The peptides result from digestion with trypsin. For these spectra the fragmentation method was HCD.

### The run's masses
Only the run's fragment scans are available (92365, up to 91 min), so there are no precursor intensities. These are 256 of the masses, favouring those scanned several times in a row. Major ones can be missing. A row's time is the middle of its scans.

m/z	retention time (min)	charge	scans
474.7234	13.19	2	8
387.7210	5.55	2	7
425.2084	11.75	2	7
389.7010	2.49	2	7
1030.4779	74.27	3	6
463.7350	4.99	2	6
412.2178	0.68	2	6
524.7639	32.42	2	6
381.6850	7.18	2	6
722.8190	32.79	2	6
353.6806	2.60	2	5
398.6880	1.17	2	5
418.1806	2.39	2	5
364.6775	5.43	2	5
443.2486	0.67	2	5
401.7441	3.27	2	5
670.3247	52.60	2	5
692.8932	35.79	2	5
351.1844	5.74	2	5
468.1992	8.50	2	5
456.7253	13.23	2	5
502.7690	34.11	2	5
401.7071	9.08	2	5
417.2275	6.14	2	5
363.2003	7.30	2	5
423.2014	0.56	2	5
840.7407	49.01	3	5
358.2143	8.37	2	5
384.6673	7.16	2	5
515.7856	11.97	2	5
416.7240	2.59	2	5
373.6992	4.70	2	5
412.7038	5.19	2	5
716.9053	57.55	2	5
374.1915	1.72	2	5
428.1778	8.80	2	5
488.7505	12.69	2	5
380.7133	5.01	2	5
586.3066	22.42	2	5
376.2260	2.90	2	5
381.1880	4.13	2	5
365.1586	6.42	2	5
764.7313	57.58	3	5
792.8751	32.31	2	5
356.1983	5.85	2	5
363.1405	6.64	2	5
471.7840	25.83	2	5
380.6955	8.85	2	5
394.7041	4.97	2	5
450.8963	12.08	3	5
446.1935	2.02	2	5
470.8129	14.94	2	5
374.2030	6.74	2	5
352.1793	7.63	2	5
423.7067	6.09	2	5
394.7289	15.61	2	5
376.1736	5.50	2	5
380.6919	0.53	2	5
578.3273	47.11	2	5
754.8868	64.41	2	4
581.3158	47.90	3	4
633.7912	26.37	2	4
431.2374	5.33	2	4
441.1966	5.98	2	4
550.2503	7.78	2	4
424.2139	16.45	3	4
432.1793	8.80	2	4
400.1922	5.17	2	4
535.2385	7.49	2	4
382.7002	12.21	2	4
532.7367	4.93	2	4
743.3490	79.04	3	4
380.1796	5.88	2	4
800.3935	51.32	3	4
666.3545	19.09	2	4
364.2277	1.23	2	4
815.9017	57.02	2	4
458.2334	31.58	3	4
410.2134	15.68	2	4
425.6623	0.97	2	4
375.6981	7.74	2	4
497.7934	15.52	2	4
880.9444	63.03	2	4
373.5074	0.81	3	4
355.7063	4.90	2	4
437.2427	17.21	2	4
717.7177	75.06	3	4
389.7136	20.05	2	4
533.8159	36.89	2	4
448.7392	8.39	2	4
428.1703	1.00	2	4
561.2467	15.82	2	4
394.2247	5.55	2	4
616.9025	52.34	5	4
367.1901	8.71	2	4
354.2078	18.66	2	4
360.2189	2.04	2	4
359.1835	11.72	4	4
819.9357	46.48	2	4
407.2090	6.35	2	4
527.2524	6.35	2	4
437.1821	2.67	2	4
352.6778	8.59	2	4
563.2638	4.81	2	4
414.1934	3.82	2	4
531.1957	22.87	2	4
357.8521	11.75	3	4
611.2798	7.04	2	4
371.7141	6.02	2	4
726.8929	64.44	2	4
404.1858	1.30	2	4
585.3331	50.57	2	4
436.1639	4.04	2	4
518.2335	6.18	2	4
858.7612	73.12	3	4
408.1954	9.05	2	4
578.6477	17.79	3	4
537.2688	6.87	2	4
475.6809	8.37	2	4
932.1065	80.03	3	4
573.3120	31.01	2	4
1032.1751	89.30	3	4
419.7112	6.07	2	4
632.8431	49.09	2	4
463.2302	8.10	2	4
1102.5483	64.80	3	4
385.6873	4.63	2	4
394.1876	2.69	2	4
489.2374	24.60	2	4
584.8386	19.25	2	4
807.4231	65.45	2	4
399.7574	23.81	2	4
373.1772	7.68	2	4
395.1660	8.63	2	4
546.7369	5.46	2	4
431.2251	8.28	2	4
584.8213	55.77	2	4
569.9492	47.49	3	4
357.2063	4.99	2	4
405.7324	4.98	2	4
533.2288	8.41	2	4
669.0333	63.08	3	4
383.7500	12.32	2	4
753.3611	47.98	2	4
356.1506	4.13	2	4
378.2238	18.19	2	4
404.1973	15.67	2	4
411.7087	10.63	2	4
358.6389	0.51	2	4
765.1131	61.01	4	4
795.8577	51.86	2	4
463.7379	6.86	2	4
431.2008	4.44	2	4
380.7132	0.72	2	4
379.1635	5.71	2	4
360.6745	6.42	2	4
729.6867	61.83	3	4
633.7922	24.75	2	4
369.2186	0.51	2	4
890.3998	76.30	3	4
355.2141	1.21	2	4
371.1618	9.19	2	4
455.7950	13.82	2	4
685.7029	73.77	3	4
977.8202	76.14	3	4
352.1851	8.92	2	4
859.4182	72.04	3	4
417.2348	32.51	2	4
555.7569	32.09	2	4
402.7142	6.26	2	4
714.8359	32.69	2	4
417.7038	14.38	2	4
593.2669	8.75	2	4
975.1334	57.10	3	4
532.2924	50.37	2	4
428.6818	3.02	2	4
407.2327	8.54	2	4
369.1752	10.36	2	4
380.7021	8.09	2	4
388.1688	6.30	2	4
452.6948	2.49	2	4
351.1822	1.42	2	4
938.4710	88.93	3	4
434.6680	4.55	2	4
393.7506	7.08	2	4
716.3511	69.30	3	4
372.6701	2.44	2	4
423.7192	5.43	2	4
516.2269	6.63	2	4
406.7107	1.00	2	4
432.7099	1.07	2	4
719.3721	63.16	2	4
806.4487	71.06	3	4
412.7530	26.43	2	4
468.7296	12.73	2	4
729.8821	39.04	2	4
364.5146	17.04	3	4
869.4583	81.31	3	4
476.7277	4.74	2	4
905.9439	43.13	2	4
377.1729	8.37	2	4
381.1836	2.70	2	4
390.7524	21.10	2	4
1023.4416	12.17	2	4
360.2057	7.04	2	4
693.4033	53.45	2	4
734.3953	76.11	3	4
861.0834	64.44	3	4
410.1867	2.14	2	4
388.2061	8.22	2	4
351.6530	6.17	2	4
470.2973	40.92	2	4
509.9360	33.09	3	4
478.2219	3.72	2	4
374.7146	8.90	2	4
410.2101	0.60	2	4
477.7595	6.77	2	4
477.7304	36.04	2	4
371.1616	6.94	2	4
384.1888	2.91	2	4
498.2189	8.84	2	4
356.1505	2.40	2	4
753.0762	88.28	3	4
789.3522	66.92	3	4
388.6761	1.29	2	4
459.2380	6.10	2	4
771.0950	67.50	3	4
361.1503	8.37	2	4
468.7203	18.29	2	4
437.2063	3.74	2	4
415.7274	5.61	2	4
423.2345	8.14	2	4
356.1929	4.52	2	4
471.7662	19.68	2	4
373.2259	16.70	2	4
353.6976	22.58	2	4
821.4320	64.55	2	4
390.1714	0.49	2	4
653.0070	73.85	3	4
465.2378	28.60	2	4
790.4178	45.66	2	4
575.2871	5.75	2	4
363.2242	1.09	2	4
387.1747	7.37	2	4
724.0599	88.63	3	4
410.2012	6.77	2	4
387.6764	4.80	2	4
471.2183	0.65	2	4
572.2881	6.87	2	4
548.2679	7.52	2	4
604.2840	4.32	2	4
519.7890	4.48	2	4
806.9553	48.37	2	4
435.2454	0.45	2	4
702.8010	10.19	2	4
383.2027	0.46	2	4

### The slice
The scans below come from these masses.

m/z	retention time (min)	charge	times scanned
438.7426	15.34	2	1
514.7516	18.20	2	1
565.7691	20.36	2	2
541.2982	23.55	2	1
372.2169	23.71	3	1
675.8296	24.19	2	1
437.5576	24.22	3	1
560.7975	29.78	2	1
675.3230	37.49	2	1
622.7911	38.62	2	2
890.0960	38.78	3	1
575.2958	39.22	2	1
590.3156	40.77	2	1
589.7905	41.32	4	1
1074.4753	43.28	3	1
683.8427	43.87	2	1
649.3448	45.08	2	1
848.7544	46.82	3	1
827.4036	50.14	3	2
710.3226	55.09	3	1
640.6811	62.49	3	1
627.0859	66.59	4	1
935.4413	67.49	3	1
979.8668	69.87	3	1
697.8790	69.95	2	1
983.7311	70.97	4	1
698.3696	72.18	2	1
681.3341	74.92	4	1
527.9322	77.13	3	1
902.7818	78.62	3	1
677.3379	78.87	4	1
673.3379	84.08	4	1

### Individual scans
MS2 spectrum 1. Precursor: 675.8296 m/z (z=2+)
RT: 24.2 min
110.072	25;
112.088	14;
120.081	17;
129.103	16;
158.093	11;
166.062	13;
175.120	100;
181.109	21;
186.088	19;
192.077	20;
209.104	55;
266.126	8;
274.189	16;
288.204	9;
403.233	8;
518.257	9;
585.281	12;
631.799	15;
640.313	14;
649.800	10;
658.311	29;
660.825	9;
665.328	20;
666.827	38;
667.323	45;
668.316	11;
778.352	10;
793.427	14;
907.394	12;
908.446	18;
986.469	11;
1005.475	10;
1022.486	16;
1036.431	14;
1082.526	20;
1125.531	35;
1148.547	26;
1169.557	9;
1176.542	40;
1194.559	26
Peak assignments: 175.120 -> y1, 640.313 -> y13 2+, 209.104 -> b2, 266.126 -> b3, 1176.542 -> b13, 158.093 -> y1-NH3, 1125.531 -> y12-NH3, 631.799 -> y13-NH3 2+, 181.109 -> a2, 1148.547 -> a13, 666.827 -> precursor-H2O 2+, 667.323 -> precursor-NH3 2+, 110.072 -> H immonium, 112.088 -> R-NH3 immonium, 120.081 -> F immonium
Proposed sequence: AHGGVSVFGGVGER, carrying a sodium ion in place of a proton (+21.982 Da) at an undetermined site
Conf.: speculative, 35%

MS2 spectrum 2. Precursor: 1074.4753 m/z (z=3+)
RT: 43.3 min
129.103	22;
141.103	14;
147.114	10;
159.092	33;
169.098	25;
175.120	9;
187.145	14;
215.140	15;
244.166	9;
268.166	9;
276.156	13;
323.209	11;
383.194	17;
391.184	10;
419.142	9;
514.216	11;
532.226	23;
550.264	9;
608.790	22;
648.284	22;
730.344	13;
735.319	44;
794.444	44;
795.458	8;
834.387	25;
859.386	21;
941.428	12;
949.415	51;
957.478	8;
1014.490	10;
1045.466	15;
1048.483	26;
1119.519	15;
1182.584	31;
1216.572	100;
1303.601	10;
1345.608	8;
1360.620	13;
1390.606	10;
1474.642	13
Peak assignments: 147.114 -> y1, 276.156 -> y2, 391.184 -> y3, 648.284 -> y6, 735.319 -> y7, 834.387 -> y8, 949.415 -> y9, 1048.483 -> y10, 1119.519 -> y11, 1216.572 -> y12, 608.790 -> y12 2+, 1303.601 -> y13, 1360.620 -> y14, 1345.608 -> y25 2+, 215.140 -> b2, 532.226 -> b5, 1390.606 -> b12, 129.103 -> y1-H2O, 514.216 -> b5-H2O, 187.145 -> a2, 141.103 -> PA-CO internal, 169.098 -> PA internal, 268.166 -> PAV internal, 323.209 -> PPK internal, 383.194 -> PAVD internal, 419.142 -> TDSD internal, 730.344 -> PPKYED internal, 159.092 -> W immonium
Proposed sequence: LTDSDPPKYEDEWGNNGSPAVDVSGGE[Methyl]DEK
Conf.: fair, 80%
Next best: LTDSDPPKYEDEWGNNGSPAVDVSGGED[Methyl]EK - speculative, 5%
These differ only in where the modification sits.

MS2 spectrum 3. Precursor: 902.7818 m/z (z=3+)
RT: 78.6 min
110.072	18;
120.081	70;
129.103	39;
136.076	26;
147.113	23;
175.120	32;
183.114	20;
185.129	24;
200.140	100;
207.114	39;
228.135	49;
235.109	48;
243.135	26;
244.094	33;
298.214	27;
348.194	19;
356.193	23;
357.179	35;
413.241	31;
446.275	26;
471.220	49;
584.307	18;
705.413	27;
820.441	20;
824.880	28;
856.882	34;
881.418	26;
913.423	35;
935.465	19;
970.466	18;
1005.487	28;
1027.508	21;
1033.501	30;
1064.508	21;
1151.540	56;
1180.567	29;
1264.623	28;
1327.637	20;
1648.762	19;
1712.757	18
Peak assignments: 175.120 -> y1, 446.275 -> y4, 705.413 -> y6, 820.441 -> y7, 935.465 -> y8, 1064.508 -> y9, 1151.540 -> y10, 1264.623 -> y11, 1712.757 -> y15, 856.882 -> y15 2+, 913.423 -> y16 2+, 1005.487 -> y18 2+, 228.135 -> b2, 356.193 -> b3, 471.220 -> b4, 584.307 -> b5, 1648.762 -> y15-CH4SO, 824.880 -> y15-CH4SO 2+, 881.418 -> y16-CH4SO 2+, 200.140 -> a2, 185.129 -> IA internal, 243.135 -> EL internal, 244.094 -> QD internal, 298.214 -> IIA internal, 357.179 -> LQD internal, 413.241 -> DIIA internal
Proposed sequence: NLQDIIAILGM[Oxidation]DELSEDDKMTVAR
Conf.: firm, 99%

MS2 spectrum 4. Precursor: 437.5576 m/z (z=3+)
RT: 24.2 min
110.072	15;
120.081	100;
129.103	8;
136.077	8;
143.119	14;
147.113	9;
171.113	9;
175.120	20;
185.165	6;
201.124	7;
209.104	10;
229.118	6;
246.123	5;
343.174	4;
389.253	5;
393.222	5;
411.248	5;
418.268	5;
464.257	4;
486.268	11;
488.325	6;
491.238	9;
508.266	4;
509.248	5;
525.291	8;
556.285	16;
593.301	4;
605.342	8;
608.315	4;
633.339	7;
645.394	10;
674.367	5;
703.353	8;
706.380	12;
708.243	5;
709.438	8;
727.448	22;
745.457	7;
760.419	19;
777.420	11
Peak assignments: 175.120 -> y1, 343.174 -> y3, 556.285 -> y6, 703.353 -> y7, 209.104 -> b2, 509.248 -> b6, 608.315 -> b7, 491.238 -> b6-H2O, 246.123 -> b6-H2O 2+, 110.072 -> H immonium, 120.081 -> F immonium
Proposed sequence: AHGGVSVFGGVGE[Dehydrated]R
Conf.: tentative, 40%

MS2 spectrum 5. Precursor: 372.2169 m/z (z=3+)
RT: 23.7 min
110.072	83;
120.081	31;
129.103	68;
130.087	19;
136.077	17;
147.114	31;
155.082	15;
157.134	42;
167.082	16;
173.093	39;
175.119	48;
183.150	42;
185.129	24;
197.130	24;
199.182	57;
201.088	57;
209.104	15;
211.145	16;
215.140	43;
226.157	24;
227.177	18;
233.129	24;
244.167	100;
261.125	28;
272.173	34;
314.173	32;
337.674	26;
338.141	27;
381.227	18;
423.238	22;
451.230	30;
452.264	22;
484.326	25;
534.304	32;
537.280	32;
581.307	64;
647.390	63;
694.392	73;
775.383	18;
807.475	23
Peak assignments: 175.119 -> y1, 537.280 -> y4, 337.674 -> y5 2+, 775.383 -> y6, 227.177 -> b2, 199.182 -> a2, 110.072 -> H immonium, 120.081 -> F immonium
Proposed sequence: IILTHFSQR
Conf.: firm, 99%

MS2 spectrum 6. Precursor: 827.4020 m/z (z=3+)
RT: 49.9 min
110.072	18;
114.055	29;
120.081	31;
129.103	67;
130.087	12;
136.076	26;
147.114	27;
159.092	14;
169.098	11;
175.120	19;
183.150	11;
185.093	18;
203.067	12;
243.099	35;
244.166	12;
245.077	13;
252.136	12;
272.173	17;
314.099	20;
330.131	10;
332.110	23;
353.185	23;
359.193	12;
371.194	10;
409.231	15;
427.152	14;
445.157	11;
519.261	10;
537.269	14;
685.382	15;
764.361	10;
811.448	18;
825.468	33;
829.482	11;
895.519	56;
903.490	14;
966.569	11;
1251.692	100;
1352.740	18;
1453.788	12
Peak assignments: 175.120 -> y1, 272.173 -> y2, 409.231 -> y3, 685.382 -> y5, 895.519 -> y7, 1251.692 -> y11, 1352.740 -> y12, 1453.788 -> y13, 811.448 -> y15 2+, 903.490 -> y17 2+, 114.055 -> b1, 243.099 -> b2, 330.131 -> b3, 445.157 -> b4, 427.152 -> b4-H2O, 169.098 -> PA internal, 185.093 -> PS internal, 203.067 -> SD internal, 245.077 -> DE internal, 314.099 -> ESD-H2O internal, 332.110 -> ESD internal, 353.185 -> PSPA internal, 371.194 -> PATT internal, 110.072 -> H immonium, 136.076 -> Y immonium
Proposed sequence: [Acetyl]-AESDETPSPATTPSTAPIYIHPR
Conf.: firm, 99%

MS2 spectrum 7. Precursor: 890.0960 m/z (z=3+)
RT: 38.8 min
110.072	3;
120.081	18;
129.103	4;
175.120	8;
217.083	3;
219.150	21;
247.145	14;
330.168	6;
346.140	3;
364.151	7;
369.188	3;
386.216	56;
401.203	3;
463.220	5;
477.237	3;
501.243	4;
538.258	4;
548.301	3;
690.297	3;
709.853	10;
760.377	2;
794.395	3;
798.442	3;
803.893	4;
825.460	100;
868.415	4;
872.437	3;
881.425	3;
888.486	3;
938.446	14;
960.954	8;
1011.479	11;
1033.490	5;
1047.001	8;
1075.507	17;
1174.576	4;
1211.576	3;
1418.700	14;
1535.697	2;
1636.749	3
Peak assignments: 175.120 -> y1, 386.216 -> y3, 501.243 -> y4, 369.188 -> y6 2+, 794.395 -> y7, 881.425 -> y8, 938.446 -> y9, 1075.507 -> y10, 538.258 -> y10 2+, 1174.576 -> y11, 1418.700 -> y13, 709.853 -> y13 2+, 760.377 -> y14 2+, 803.893 -> y15 2+, 868.415 -> y16 2+, 960.954 -> y18 2+, 1011.479 -> y19 2+, 1047.001 -> y20 2+, 1211.576 -> y23 2+, 247.145 -> b2, 463.220 -> b4, 219.150 -> a2, 217.083 -> TD internal, 330.168 -> TDL internal, 346.140 -> FTD-H2O internal, 364.151 -> FTD internal, 401.203 -> TDLA internal, 477.237 -> FTDL internal, 110.072 -> H immonium, 120.081 -> F immonium
Proposed sequence: VFTDLATGQESTPFVHGSGHVDPNR
Conf.: firm, 99%

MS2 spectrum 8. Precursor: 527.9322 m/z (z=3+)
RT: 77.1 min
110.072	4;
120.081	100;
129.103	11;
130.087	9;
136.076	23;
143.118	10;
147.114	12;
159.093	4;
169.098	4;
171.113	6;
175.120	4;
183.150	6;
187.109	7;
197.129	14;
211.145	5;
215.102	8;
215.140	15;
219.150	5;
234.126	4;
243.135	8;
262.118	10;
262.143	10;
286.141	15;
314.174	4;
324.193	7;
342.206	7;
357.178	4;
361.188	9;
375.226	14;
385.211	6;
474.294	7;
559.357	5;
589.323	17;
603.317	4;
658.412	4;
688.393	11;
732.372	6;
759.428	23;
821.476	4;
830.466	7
Peak assignments: 147.114 -> y1, 658.412 -> y6, 821.476 -> y7, 129.103 -> y1-H2O, 130.087 -> y1-NH3, 136.076 -> Y immonium
Proposed sequence: DM[Oxidation]EGAAVAYVADLLK
Conf.: tentative, 60%

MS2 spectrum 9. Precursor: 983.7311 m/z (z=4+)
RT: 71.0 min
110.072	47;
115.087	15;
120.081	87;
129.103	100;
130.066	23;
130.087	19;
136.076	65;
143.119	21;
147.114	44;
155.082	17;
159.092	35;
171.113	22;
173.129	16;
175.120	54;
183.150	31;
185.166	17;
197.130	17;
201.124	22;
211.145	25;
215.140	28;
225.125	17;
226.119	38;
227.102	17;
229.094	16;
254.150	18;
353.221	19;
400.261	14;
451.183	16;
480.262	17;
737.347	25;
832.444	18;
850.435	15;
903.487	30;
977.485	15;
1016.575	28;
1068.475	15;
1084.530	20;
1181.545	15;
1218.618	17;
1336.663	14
Peak assignments: no ion series assigned
Proposed sequence: not identified

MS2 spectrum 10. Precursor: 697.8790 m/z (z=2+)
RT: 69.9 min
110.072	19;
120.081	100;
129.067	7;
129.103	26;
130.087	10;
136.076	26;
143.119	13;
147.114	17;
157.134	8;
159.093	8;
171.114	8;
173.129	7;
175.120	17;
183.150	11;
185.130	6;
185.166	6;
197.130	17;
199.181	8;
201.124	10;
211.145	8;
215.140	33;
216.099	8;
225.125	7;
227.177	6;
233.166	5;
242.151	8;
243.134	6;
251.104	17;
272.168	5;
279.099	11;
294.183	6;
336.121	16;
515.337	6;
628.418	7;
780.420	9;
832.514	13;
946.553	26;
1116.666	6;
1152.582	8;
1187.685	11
Peak assignments: 175.120 -> y1, 515.337 -> y4, 628.418 -> y5, 832.514 -> y7, 946.553 -> y8, 1116.666 -> y10, 279.099 -> b2, 336.121 -> b3, 251.104 -> a2, 143.119 -> GI-CO internal, 171.114 -> GI internal, 242.151 -> QL internal, 120.081 -> F immonium, 136.076 -> Y immonium
Proposed sequence: DYGINGFIVQLR
Conf.: good, 90%

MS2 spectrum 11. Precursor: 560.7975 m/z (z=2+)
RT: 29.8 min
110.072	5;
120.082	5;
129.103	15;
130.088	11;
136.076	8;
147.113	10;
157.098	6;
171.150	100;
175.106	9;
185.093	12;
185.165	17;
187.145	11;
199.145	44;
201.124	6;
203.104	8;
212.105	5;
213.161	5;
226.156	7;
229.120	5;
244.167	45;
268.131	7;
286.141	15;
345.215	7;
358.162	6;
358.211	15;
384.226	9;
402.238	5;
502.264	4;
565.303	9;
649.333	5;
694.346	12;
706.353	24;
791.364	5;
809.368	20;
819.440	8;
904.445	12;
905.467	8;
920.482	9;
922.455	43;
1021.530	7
Peak assignments: 147.113 -> y1, 244.167 -> y2, 345.215 -> y3, 402.238 -> y4, 565.303 -> y5, 694.346 -> y6, 809.368 -> y7, 922.455 -> y8, 1021.530 -> y9, 199.145 -> b2, 129.103 -> y1-H2O, 130.088 -> y1-NH3, 226.156 -> y2-H2O, 384.226 -> y4-H2O, 791.364 -> y7-H2O, 904.445 -> y8-H2O, 502.264 -> y9-H2O 2+, 171.150 -> a2, 185.165 -> VL-CO internal, 201.124 -> LD-CO internal, 213.161 -> VL internal, 229.120 -> LD internal, 358.162 -> LDE internal, 136.076 -> Y immonium
Proposed sequence: VVLDEYGTPK
Conf.: firm, 99%

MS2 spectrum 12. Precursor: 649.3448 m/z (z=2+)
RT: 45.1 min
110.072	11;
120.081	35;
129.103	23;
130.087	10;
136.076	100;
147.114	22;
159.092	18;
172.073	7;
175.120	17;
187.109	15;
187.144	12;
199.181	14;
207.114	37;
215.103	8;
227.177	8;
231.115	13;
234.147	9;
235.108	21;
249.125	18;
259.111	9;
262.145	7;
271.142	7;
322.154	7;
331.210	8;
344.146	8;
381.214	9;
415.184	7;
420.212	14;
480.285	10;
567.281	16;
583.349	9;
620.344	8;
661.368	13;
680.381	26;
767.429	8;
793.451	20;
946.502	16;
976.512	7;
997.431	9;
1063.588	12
Peak assignments: 147.114 -> y1, 420.212 -> y4, 567.281 -> y5, 793.451 -> y7, 1063.588 -> y10, 235.108 -> b2, 129.103 -> y1-H2O, 130.087 -> y1-NH3, 207.114 -> a2, 172.073 -> GN internal, 199.181 -> II-CO internal, 227.177 -> II internal, 271.142 -> GNV internal, 120.081 -> F immonium, 136.076 -> Y immonium
Proposed sequence: YAGNVIIFSADK
Conf.: good, 90%

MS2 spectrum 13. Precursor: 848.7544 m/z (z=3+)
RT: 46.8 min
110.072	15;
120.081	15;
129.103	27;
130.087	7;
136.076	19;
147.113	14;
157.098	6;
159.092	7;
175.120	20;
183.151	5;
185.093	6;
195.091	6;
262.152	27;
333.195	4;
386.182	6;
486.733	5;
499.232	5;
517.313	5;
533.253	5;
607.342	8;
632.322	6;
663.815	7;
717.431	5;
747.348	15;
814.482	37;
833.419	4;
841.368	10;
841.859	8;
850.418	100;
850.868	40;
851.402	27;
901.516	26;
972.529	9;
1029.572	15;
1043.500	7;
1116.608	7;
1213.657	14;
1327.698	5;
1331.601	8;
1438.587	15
Peak assignments: 175.120 -> y1, 517.313 -> y5, 717.431 -> y7, 814.482 -> y8, 901.516 -> y9, 1029.572 -> y11, 1116.608 -> y12, 1213.657 -> y13, 607.342 -> y13 2+, 1327.698 -> y15, 386.182 -> b3, 533.253 -> b4, 632.322 -> b5, 747.348 -> b6, 486.733 -> b9 2+, 1043.500 -> b10, 1331.601 -> b14, 157.098 -> PS-CO internal, 185.093 -> PS internal, 499.232 -> HFVD internal, 110.072 -> H immonium, 120.081 -> F immonium
Proposed sequence: FTHFVDPAGASSGGPSGASPSLTGLAR
Conf.: firm, 99%

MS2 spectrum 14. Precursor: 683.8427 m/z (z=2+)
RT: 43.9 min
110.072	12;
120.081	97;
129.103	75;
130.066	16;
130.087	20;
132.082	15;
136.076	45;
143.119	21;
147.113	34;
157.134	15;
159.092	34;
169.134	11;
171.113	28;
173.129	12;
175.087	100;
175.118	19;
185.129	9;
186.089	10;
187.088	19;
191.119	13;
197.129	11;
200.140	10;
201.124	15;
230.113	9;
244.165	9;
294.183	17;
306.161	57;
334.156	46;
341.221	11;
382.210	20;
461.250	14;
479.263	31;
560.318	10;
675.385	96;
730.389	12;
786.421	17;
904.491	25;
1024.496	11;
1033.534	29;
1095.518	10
Peak assignments: 147.113 -> y1, 294.183 -> y2, 479.263 -> y4, 675.385 -> y6, 904.491 -> y8, 1033.534 -> y9, 334.156 -> b2, 129.103 -> y1-H2O, 130.087 -> y1-NH3, 461.250 -> y4-H2O, 786.421 -> y7-NH3, 306.161 -> a2, 169.134 -> PV-CO internal, 186.089 -> GQ internal, 197.129 -> PV internal, 230.113 -> TQ internal, 382.210 -> QPVG internal, 120.081 -> F immonium, 159.092 -> W immonium
Proposed sequence: FWETQPVGQFK
Conf.: firm, 99%

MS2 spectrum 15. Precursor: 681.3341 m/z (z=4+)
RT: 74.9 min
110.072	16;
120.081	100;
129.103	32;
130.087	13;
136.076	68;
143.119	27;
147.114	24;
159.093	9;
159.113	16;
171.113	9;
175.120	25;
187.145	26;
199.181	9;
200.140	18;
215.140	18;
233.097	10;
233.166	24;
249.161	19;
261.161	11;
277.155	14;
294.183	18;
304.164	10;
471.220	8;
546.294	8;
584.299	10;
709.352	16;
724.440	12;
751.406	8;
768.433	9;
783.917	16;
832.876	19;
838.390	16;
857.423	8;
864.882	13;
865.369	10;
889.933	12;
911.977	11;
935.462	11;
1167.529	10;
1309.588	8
Against scan 3, this peptide measures about 15.98 Da heavier. Shared peaks include scan 3's b4, b5 and y1. Moved by the same mass, divided by the ion's charge: that scan's y10 to 1167.529, y15 2+ to 864.882.
Peak assignments: 175.120 -> y1, 1167.529 -> y10, 864.882 -> y15 2+, 471.220 -> b4, 584.299 -> b5, 768.433 -> b7, 832.876 -> y15-CH4SO 2+, 751.406 -> b7-NH3, 200.140 -> a2
Proposed sequence: NLQDIIAILGM[Oxidation]DELSEDDKM[Oxidation]TVAR
Conf.: good, 90%

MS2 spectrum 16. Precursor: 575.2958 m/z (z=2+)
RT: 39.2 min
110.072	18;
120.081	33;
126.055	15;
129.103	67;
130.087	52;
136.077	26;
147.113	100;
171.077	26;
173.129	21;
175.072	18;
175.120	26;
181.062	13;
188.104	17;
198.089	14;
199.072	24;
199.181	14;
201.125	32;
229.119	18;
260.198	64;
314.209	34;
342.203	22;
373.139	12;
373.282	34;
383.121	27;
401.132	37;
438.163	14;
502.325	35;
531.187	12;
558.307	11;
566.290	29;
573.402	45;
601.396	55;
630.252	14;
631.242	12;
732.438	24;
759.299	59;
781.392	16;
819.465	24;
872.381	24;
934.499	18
Peak assignments: 147.113 -> y1, 260.198 -> y2, 373.282 -> y3, 502.325 -> y4, 601.396 -> y5, 732.438 -> y6, 819.465 -> y7, 934.499 -> y8, 129.103 -> y1-H2O, 130.087 -> y1-NH3, 198.089 -> b2-H2O, 199.072 -> b2-NH3, 401.132 -> b4-NH3, 531.187 -> b5-H2O, 630.252 -> b6-H2O, 631.242 -> b6-NH3, 759.299 -> b7-H2O, 872.381 -> b8-H2O, 188.104 -> a2, 566.290 -> precursor-H2O 2+, 201.125 -> VE-CO internal, 229.119 -> VE internal, 342.203 -> VEL internal
Proposed sequence: QSDSMVELIK
Conf.: firm, 99%

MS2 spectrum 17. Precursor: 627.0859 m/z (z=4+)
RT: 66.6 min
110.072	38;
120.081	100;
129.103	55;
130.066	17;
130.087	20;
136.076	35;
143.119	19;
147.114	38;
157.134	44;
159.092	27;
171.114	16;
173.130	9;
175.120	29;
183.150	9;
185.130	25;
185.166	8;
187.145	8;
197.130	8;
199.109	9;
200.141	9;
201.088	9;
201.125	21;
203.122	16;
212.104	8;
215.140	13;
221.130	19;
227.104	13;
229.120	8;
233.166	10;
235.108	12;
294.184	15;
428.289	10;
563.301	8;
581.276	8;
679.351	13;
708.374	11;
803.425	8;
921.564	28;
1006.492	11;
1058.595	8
Peak assignments: 175.120 -> y1, 921.564 -> y7, 803.425 -> y13 2+, 185.130 -> b2, 157.134 -> a2, 143.119 -> VA-CO internal, 171.114 -> VA internal, 201.125 -> VE-CO internal, 229.120 -> VE internal, 110.072 -> H immonium, 120.081 -> F immonium, 136.076 -> Y immonium
Proposed sequence: ALMVEEKVDFVADHPYLFLIR
Conf.: good, 90%

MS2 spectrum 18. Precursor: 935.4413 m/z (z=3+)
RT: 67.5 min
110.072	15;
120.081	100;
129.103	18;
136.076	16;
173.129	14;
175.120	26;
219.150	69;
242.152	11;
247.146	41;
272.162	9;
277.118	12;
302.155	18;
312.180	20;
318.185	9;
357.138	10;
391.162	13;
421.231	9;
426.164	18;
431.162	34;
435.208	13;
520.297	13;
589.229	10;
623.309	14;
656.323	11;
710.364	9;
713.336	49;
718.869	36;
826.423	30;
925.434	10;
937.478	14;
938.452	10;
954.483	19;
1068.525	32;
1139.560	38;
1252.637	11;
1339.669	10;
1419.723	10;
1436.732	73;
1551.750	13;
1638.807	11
Peak assignments: 175.120 -> y1, 312.180 -> y2, 656.323 -> y5, 713.336 -> y6, 826.423 -> y7, 954.483 -> y8, 1068.525 -> y9, 1139.560 -> y10, 1252.637 -> y11, 1339.669 -> y12, 1436.732 -> y13, 718.869 -> y13 2+, 1551.750 -> y14, 1638.807 -> y15, 247.146 -> b2, 435.208 -> b4, 938.452 -> b8, 710.364 -> y13-NH3 2+, 925.434 -> y17-NH3 2+, 219.150 -> a2, 242.152 -> QL internal, 272.162 -> SLA internal, 277.118 -> FE internal, 302.155 -> MGL internal, 318.185 -> GLF internal, 391.162 -> FEN internal, 431.162 -> PMSD internal, 110.072 -> H immonium, 120.081 -> F immonium
Proposed sequence: FVMGLFENPMSDPSLANQLGSQEHR
Conf.: firm, 99%

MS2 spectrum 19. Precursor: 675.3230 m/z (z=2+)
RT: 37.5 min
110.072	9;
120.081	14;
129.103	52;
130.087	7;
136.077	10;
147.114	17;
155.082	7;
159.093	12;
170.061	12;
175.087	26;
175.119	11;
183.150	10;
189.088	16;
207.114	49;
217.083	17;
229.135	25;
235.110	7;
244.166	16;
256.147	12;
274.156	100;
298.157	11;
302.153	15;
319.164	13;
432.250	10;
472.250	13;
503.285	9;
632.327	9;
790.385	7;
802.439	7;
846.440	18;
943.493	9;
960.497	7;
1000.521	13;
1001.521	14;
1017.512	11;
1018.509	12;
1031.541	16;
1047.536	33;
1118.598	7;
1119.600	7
Peak assignments: 147.114 -> y1, 244.166 -> y2, 846.440 -> y7, 943.493 -> y8, 472.250 -> y8 2+, 1000.521 -> y9, 235.110 -> b2, 129.103 -> y1-H2O, 130.087 -> y1-NH3, 207.114 -> a2, 120.081 -> F immonium, 1001.521 -> y9 isotope
Proposed sequence: SFDGPPTFEQPK
Conf.: firm, 99%

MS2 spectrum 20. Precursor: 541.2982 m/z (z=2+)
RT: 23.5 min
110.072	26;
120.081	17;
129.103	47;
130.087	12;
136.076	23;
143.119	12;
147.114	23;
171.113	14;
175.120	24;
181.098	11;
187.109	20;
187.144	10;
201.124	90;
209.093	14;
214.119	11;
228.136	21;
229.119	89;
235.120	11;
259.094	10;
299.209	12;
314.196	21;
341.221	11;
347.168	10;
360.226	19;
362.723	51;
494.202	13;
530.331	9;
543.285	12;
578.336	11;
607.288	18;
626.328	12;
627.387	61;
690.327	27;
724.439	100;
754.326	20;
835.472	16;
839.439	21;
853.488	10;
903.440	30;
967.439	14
Peak assignments: 147.114 -> y1, 360.226 -> y3, 530.331 -> y5, 627.387 -> y6, 314.196 -> y6 2+, 724.439 -> y7, 362.723 -> y7 2+, 853.488 -> y8, 229.119 -> b2, 129.103 -> y1-H2O, 130.087 -> y1-NH3, 835.472 -> y8-H2O, 201.124 -> a2, 214.119 -> VN internal, 259.094 -> EE internal, 578.336 -> PPAVNV internal
Proposed sequence: VEEPPAVNVK
Conf.: firm, 99%
Another precursor seems to contribute: IGGVM[Oxidation]IM[Oxidation]GDR/2 at m/z 540.76, with 171.113 -> b2, 175.120 -> y1, 228.136 -> b3, 347.168 -> y3, 494.202 -> y4, 607.288 -> y5, 754.326 -> y6, 967.439 -> y9

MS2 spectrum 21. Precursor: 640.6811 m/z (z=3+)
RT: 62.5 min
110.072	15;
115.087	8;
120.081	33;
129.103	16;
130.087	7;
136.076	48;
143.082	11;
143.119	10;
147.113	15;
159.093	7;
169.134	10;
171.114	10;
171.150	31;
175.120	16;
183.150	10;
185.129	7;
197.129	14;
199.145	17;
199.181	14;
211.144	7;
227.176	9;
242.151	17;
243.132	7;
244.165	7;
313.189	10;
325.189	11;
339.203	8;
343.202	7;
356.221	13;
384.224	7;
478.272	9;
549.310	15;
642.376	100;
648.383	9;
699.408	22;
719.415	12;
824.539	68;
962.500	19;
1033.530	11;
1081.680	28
Peak assignments: 147.113 -> y1, 478.272 -> y4, 549.310 -> y5, 648.383 -> y6, 719.415 -> y7, 962.500 -> y10, 1033.530 -> y11, 143.082 -> b2, 242.151 -> b3, 313.189 -> b4, 384.224 -> b5, 129.103 -> y1-H2O, 130.087 -> y1-NH3, 115.087 -> a2, 343.202 -> AVAT internal, 136.076 -> Y immonium
Proposed sequence: AAVAALGLGYAGGEAVATMVK
Conf.: firm, 99%

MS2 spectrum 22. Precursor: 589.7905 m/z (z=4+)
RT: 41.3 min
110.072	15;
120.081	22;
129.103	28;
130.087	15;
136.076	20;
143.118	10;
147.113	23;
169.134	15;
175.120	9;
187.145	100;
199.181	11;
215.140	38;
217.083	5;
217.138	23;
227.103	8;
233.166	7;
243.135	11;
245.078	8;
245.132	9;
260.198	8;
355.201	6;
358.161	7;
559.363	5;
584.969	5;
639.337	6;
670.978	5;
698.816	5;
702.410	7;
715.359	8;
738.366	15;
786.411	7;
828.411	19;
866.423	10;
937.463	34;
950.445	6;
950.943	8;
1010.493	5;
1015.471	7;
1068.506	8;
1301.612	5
Peak assignments: 147.113 -> y1, 260.198 -> y2, 639.337 -> y5, 786.411 -> y6, 1010.493 -> y8, 1301.612 -> y10, 715.359 -> y11 2+, 828.411 -> y13 2+, 950.445 -> y15 2+, 215.140 -> b2, 129.103 -> y1-H2O, 130.087 -> y1-NH3, 187.145 -> a2, 217.083 -> SE internal, 227.103 -> EP internal, 243.135 -> IE internal, 245.078 -> ED internal, 355.201 -> PEK internal, 358.161 -> IED internal, 110.072 -> H immonium, 120.081 -> F immonium, 136.076 -> Y immonium, 950.943 -> y15 2+ isotope
Proposed sequence: TLIEDEPEKYQSHFSEYIK
Conf.: firm, 99%

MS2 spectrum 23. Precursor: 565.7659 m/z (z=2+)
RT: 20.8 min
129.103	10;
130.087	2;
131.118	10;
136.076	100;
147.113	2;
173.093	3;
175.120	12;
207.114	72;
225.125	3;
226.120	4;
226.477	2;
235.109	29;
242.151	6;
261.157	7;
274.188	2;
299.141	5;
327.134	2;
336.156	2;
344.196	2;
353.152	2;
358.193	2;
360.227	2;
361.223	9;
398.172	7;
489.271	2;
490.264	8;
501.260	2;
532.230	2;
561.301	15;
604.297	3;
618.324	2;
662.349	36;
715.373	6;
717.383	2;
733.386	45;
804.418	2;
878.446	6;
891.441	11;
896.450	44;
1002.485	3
Peak assignments: no ion series assigned
Proposed sequence: no confident match
Part of the spectrum fits: AYYATAESVR/2 at m/z 565.78, with 175.120 -> y1, 235.109 -> b2, 274.188 -> y2, 398.172 -> b3, 490.264 -> y4, 561.301 -> y5, 662.349 -> y6, 733.386 -> y7, 896.450 -> y8

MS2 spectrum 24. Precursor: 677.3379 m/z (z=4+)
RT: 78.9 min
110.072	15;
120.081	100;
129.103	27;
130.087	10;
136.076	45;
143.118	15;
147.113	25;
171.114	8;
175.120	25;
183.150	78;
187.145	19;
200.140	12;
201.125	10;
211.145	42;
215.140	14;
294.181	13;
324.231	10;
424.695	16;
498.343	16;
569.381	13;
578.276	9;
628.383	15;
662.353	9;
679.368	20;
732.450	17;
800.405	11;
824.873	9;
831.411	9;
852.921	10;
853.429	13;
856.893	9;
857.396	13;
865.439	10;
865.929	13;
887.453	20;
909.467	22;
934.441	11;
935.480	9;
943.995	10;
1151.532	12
The same neutral mass as scan 3, at another charge and at about the same time. Shared peaks include that scan's y1, y10 and y15 2+.
Peak assignments: 175.120 -> y1, 1151.532 -> y10, 856.893 -> y15 2+, 824.873 -> y15-CH4SO 2+, 679.368 -> b6-H2O, 200.140 -> a2, 857.396 -> y15 2+ isotope
Proposed sequence: NLQDIIAILGM[Oxidation]DELSEDDKMTVAR
Conf.: tentative, 50%
Next best: NLQDIIAILGMDELSEDDKM[Oxidation]TVAR - speculative, 10%
These differ only in where the modification sits.

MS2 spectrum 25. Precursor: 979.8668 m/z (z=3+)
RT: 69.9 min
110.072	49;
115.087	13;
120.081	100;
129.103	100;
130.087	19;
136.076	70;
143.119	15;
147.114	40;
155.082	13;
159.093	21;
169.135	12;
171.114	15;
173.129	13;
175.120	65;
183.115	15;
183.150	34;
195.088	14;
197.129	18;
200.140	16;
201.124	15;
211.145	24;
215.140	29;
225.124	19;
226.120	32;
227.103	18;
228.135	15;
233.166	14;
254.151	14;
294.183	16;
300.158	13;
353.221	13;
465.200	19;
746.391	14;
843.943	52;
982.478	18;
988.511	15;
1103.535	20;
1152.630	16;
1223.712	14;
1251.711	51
Peak assignments: 175.120 -> y1, 988.511 -> y8, 1103.535 -> y9, 843.943 -> y14 2+, 1251.711 -> b12, 1223.712 -> a12, 294.183 -> VPP internal, 136.076 -> Y immonium
Proposed sequence: IAQAISSRPDLVPPLYLDELSQLQDR
Conf.: tentative, 60%

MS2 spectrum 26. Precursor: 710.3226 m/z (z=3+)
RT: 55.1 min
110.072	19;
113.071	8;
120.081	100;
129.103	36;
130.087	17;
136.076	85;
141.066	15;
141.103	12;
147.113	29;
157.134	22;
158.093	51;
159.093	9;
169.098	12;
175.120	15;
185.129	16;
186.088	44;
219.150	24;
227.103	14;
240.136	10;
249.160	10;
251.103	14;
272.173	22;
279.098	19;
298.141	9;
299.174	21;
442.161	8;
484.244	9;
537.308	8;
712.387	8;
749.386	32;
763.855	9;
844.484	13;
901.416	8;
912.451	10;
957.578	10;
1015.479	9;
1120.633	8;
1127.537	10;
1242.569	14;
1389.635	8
Peak assignments: 147.113 -> y1, 537.308 -> y4, 749.386 -> y6, 912.451 -> y7, 1127.537 -> y9, 1242.569 -> y10, 1389.635 -> y11, 186.088 -> b2, 299.174 -> b3, 129.103 -> y1-H2O, 130.087 -> y1-NH3, 158.093 -> a2, 157.134 -> AI-CO internal, 185.129 -> AI internal, 251.103 -> YD-CO internal, 279.098 -> YD internal, 442.161 -> YDY internal, 120.081 -> F immonium, 136.076 -> Y immonium
Proposed sequence: NAIYDYFDTNYPDKFDK
Conf.: firm, 99%

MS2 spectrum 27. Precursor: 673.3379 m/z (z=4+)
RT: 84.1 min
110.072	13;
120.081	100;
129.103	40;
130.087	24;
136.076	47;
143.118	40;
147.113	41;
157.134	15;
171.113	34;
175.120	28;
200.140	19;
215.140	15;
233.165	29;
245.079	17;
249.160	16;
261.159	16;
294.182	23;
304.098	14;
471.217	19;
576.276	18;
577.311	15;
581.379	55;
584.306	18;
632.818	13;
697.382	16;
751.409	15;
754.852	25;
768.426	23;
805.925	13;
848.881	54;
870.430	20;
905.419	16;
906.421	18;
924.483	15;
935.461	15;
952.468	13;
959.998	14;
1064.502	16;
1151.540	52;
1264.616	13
Against scan 3, this peptide measures about 16.00 Da lighter. Recurring here: that scan's b4, b5, y1, y8, y9, y10 and y11. Shifted by that mass, divided by the ion's charge: scan 3's y15 2+ to 848.881, y16 2+ to 905.419.
Peak assignments: 175.120 -> y1, 577.311 -> y5, 935.461 -> y8, 1064.502 -> y9, 1151.540 -> y10, 576.276 -> y10 2+, 1264.616 -> y11, 632.818 -> y11 2+, 754.852 -> y13 2+, 848.881 -> y15 2+, 905.419 -> y16 2+, 471.217 -> b4, 584.306 -> b5, 697.382 -> b6, 768.426 -> b7, 751.409 -> b7-NH3, 200.140 -> a2, 304.098 -> GMD internal
Proposed sequence: NLQDIIAILGMDELSEDDKMTVAR
Conf.: firm, 99%

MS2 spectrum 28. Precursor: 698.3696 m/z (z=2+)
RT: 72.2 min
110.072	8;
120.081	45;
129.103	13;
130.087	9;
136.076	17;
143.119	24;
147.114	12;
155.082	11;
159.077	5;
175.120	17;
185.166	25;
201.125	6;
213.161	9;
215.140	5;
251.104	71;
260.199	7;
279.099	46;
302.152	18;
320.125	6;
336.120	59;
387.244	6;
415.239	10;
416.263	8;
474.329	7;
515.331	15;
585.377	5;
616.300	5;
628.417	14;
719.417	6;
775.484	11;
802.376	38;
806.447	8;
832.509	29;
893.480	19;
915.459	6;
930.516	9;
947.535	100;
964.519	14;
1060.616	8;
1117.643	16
Compared with scan 10, the neutral mass is about 0.98 Da heavier. Shared peaks include that scan's b2, b3, y1, y4, y5 and y7. Moved by the same mass: that scan's y8 to 947.535, y10 to 1117.643.
Peak assignments: 175.120 -> y1, 416.263 -> y3, 515.331 -> y4, 628.417 -> y5, 775.484 -> y6, 832.509 -> y7, 947.535 -> y8, 1060.616 -> y9, 1117.643 -> y10, 279.099 -> b2, 336.120 -> b3, 930.516 -> y8-NH3, 251.104 -> a2, 185.166 -> IV-CO internal, 213.161 -> IV internal, 320.125 -> N[Deamidated]GF internal, 120.081 -> F immonium, 136.076 -> Y immonium
Proposed sequence: DYGIN[Deamidated]GFIVQLR
Conf.: firm, 99%

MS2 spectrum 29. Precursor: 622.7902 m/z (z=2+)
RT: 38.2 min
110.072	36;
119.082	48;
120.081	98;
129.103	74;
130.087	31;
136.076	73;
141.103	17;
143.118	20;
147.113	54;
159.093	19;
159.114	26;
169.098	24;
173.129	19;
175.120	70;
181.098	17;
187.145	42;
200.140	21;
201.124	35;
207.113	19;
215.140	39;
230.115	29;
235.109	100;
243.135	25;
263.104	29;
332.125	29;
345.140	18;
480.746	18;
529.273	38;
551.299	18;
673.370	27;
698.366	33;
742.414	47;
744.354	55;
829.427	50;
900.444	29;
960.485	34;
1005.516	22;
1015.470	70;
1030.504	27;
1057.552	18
Peak assignments: 175.120 -> y1, 551.299 -> y4, 698.366 -> y5, 900.444 -> y7, 1015.470 -> y8, 230.115 -> b2, 345.140 -> b3, 120.081 -> F immonium
Proposed sequence: TQDAMFFTQR
Conf.: firm, 99%

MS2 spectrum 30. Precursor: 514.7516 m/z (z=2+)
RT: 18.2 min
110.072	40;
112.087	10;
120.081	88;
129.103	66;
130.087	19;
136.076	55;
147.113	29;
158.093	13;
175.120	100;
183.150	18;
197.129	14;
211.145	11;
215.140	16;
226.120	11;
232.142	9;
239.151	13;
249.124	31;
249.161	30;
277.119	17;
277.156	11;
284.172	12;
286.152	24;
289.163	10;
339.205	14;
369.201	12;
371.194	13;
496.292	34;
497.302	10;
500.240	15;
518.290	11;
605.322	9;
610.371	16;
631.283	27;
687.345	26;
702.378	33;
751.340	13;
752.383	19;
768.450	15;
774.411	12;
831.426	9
Peak assignments: 147.113 -> y1, 284.172 -> y2, 518.290 -> y4, 605.322 -> y5, 752.383 -> y6, 277.119 -> b2, 129.103 -> y1-H2O, 130.087 -> y1-NH3, 249.124 -> a2, 110.072 -> H immonium, 120.081 -> F immonium
Proposed sequence: FEFSPHHK
Conf.: firm, 99%

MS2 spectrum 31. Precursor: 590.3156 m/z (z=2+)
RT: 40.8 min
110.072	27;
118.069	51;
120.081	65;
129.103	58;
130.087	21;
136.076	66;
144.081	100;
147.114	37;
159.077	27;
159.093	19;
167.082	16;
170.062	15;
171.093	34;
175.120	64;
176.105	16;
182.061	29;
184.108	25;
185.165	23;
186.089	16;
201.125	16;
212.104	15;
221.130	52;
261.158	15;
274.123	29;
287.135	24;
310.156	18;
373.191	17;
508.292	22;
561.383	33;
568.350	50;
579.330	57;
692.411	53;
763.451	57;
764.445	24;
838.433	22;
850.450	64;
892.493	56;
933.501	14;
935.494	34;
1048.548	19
Peak assignments: 175.120 -> y1, 508.292 -> y4, 579.330 -> y5, 692.411 -> y6, 763.451 -> y7, 892.493 -> y8, 159.077 -> b2, 287.135 -> b3, 120.081 -> F immonium
Proposed sequence: TGQEALASVFR as its M+1 isotope
Conf.: firm, 99%

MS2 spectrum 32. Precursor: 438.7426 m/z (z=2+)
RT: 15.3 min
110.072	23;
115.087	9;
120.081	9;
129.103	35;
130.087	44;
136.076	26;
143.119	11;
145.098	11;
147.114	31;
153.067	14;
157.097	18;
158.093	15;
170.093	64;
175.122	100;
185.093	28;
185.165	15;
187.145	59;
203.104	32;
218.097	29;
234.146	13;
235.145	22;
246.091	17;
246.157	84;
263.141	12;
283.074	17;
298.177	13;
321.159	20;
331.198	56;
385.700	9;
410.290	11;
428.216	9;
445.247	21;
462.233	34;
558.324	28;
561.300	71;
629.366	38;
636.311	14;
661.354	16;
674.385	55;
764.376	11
Peak assignments: 175.122 -> y1, 246.157 -> y2, 462.233 -> y4, 561.300 -> y5, 674.385 -> y6, 203.104 -> b2, 158.093 -> y1-NH3, 185.093 -> b2-H2O, 298.177 -> b3-H2O
Proposed sequence: TTIVTDAR
Conf.: firm, 99%

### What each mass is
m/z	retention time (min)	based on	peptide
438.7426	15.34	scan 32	TTIVTDAR
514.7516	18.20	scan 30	FEFSPHHK
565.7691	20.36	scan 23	unlabelled
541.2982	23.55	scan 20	VEEPPAVNVK
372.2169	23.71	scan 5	IILTHFSQR
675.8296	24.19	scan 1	AHGGVSVFGGVGER, carrying a sodium ion in place of a proton (+21.982 Da) at an undetermined site (only a guess)
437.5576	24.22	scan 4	AHGGVSVFGGVGE[Dehydrated]R (only a guess)
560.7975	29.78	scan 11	VVLDEYGTPK
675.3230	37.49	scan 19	SFDGPPTFEQPK
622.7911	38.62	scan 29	TQDAMFFTQR
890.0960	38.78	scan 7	VFTDLATGQESTPFVHGSGHVDPNR
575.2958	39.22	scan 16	QSDSMVELIK
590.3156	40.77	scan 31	TGQEALASVFR as its M+1 isotope
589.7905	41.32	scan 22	TLIEDEPEKYQSHFSEYIK
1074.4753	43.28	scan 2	LTDSDPPKYEDEWGNNGSPAVDVSGGE[Methyl]DEK (site uncertain)
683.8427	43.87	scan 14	FWETQPVGQFK
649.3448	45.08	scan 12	YAGNVIIFSADK
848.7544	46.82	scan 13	FTHFVDPAGASSGGPSGASPSLTGLAR
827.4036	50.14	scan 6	[Acetyl]-AESDETPSPATTPSTAPIYIHPR
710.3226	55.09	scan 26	NAIYDYFDTNYPDKFDK
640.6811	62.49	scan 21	AAVAALGLGYAGGEAVATMVK
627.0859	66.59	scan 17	ALMVEEKVDFVADHPYLFLIR
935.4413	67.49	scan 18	FVMGLFENPMSDPSLANQLGSQEHR
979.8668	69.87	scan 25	IAQAISSRPDLVPPLYLDELSQLQDR (uncertain)
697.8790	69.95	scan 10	DYGINGFIVQLR
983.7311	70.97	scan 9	unlabelled
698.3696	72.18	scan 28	DYGIN[Deamidated]GFIVQLR
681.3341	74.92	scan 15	NLQDIIAILGM[Oxidation]DELSEDDKM[Oxidation]TVAR
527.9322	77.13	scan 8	DM[Oxidation]EGAAVAYVADLLK (uncertain)
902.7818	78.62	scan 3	NLQDIIAILGM[Oxidation]DELSEDDKMTVAR
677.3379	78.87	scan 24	NLQDIIAILGM[Oxidation]DELSEDDKMTVAR (uncertain)
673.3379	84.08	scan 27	NLQDIIAILGMDELSEDDKMTVAR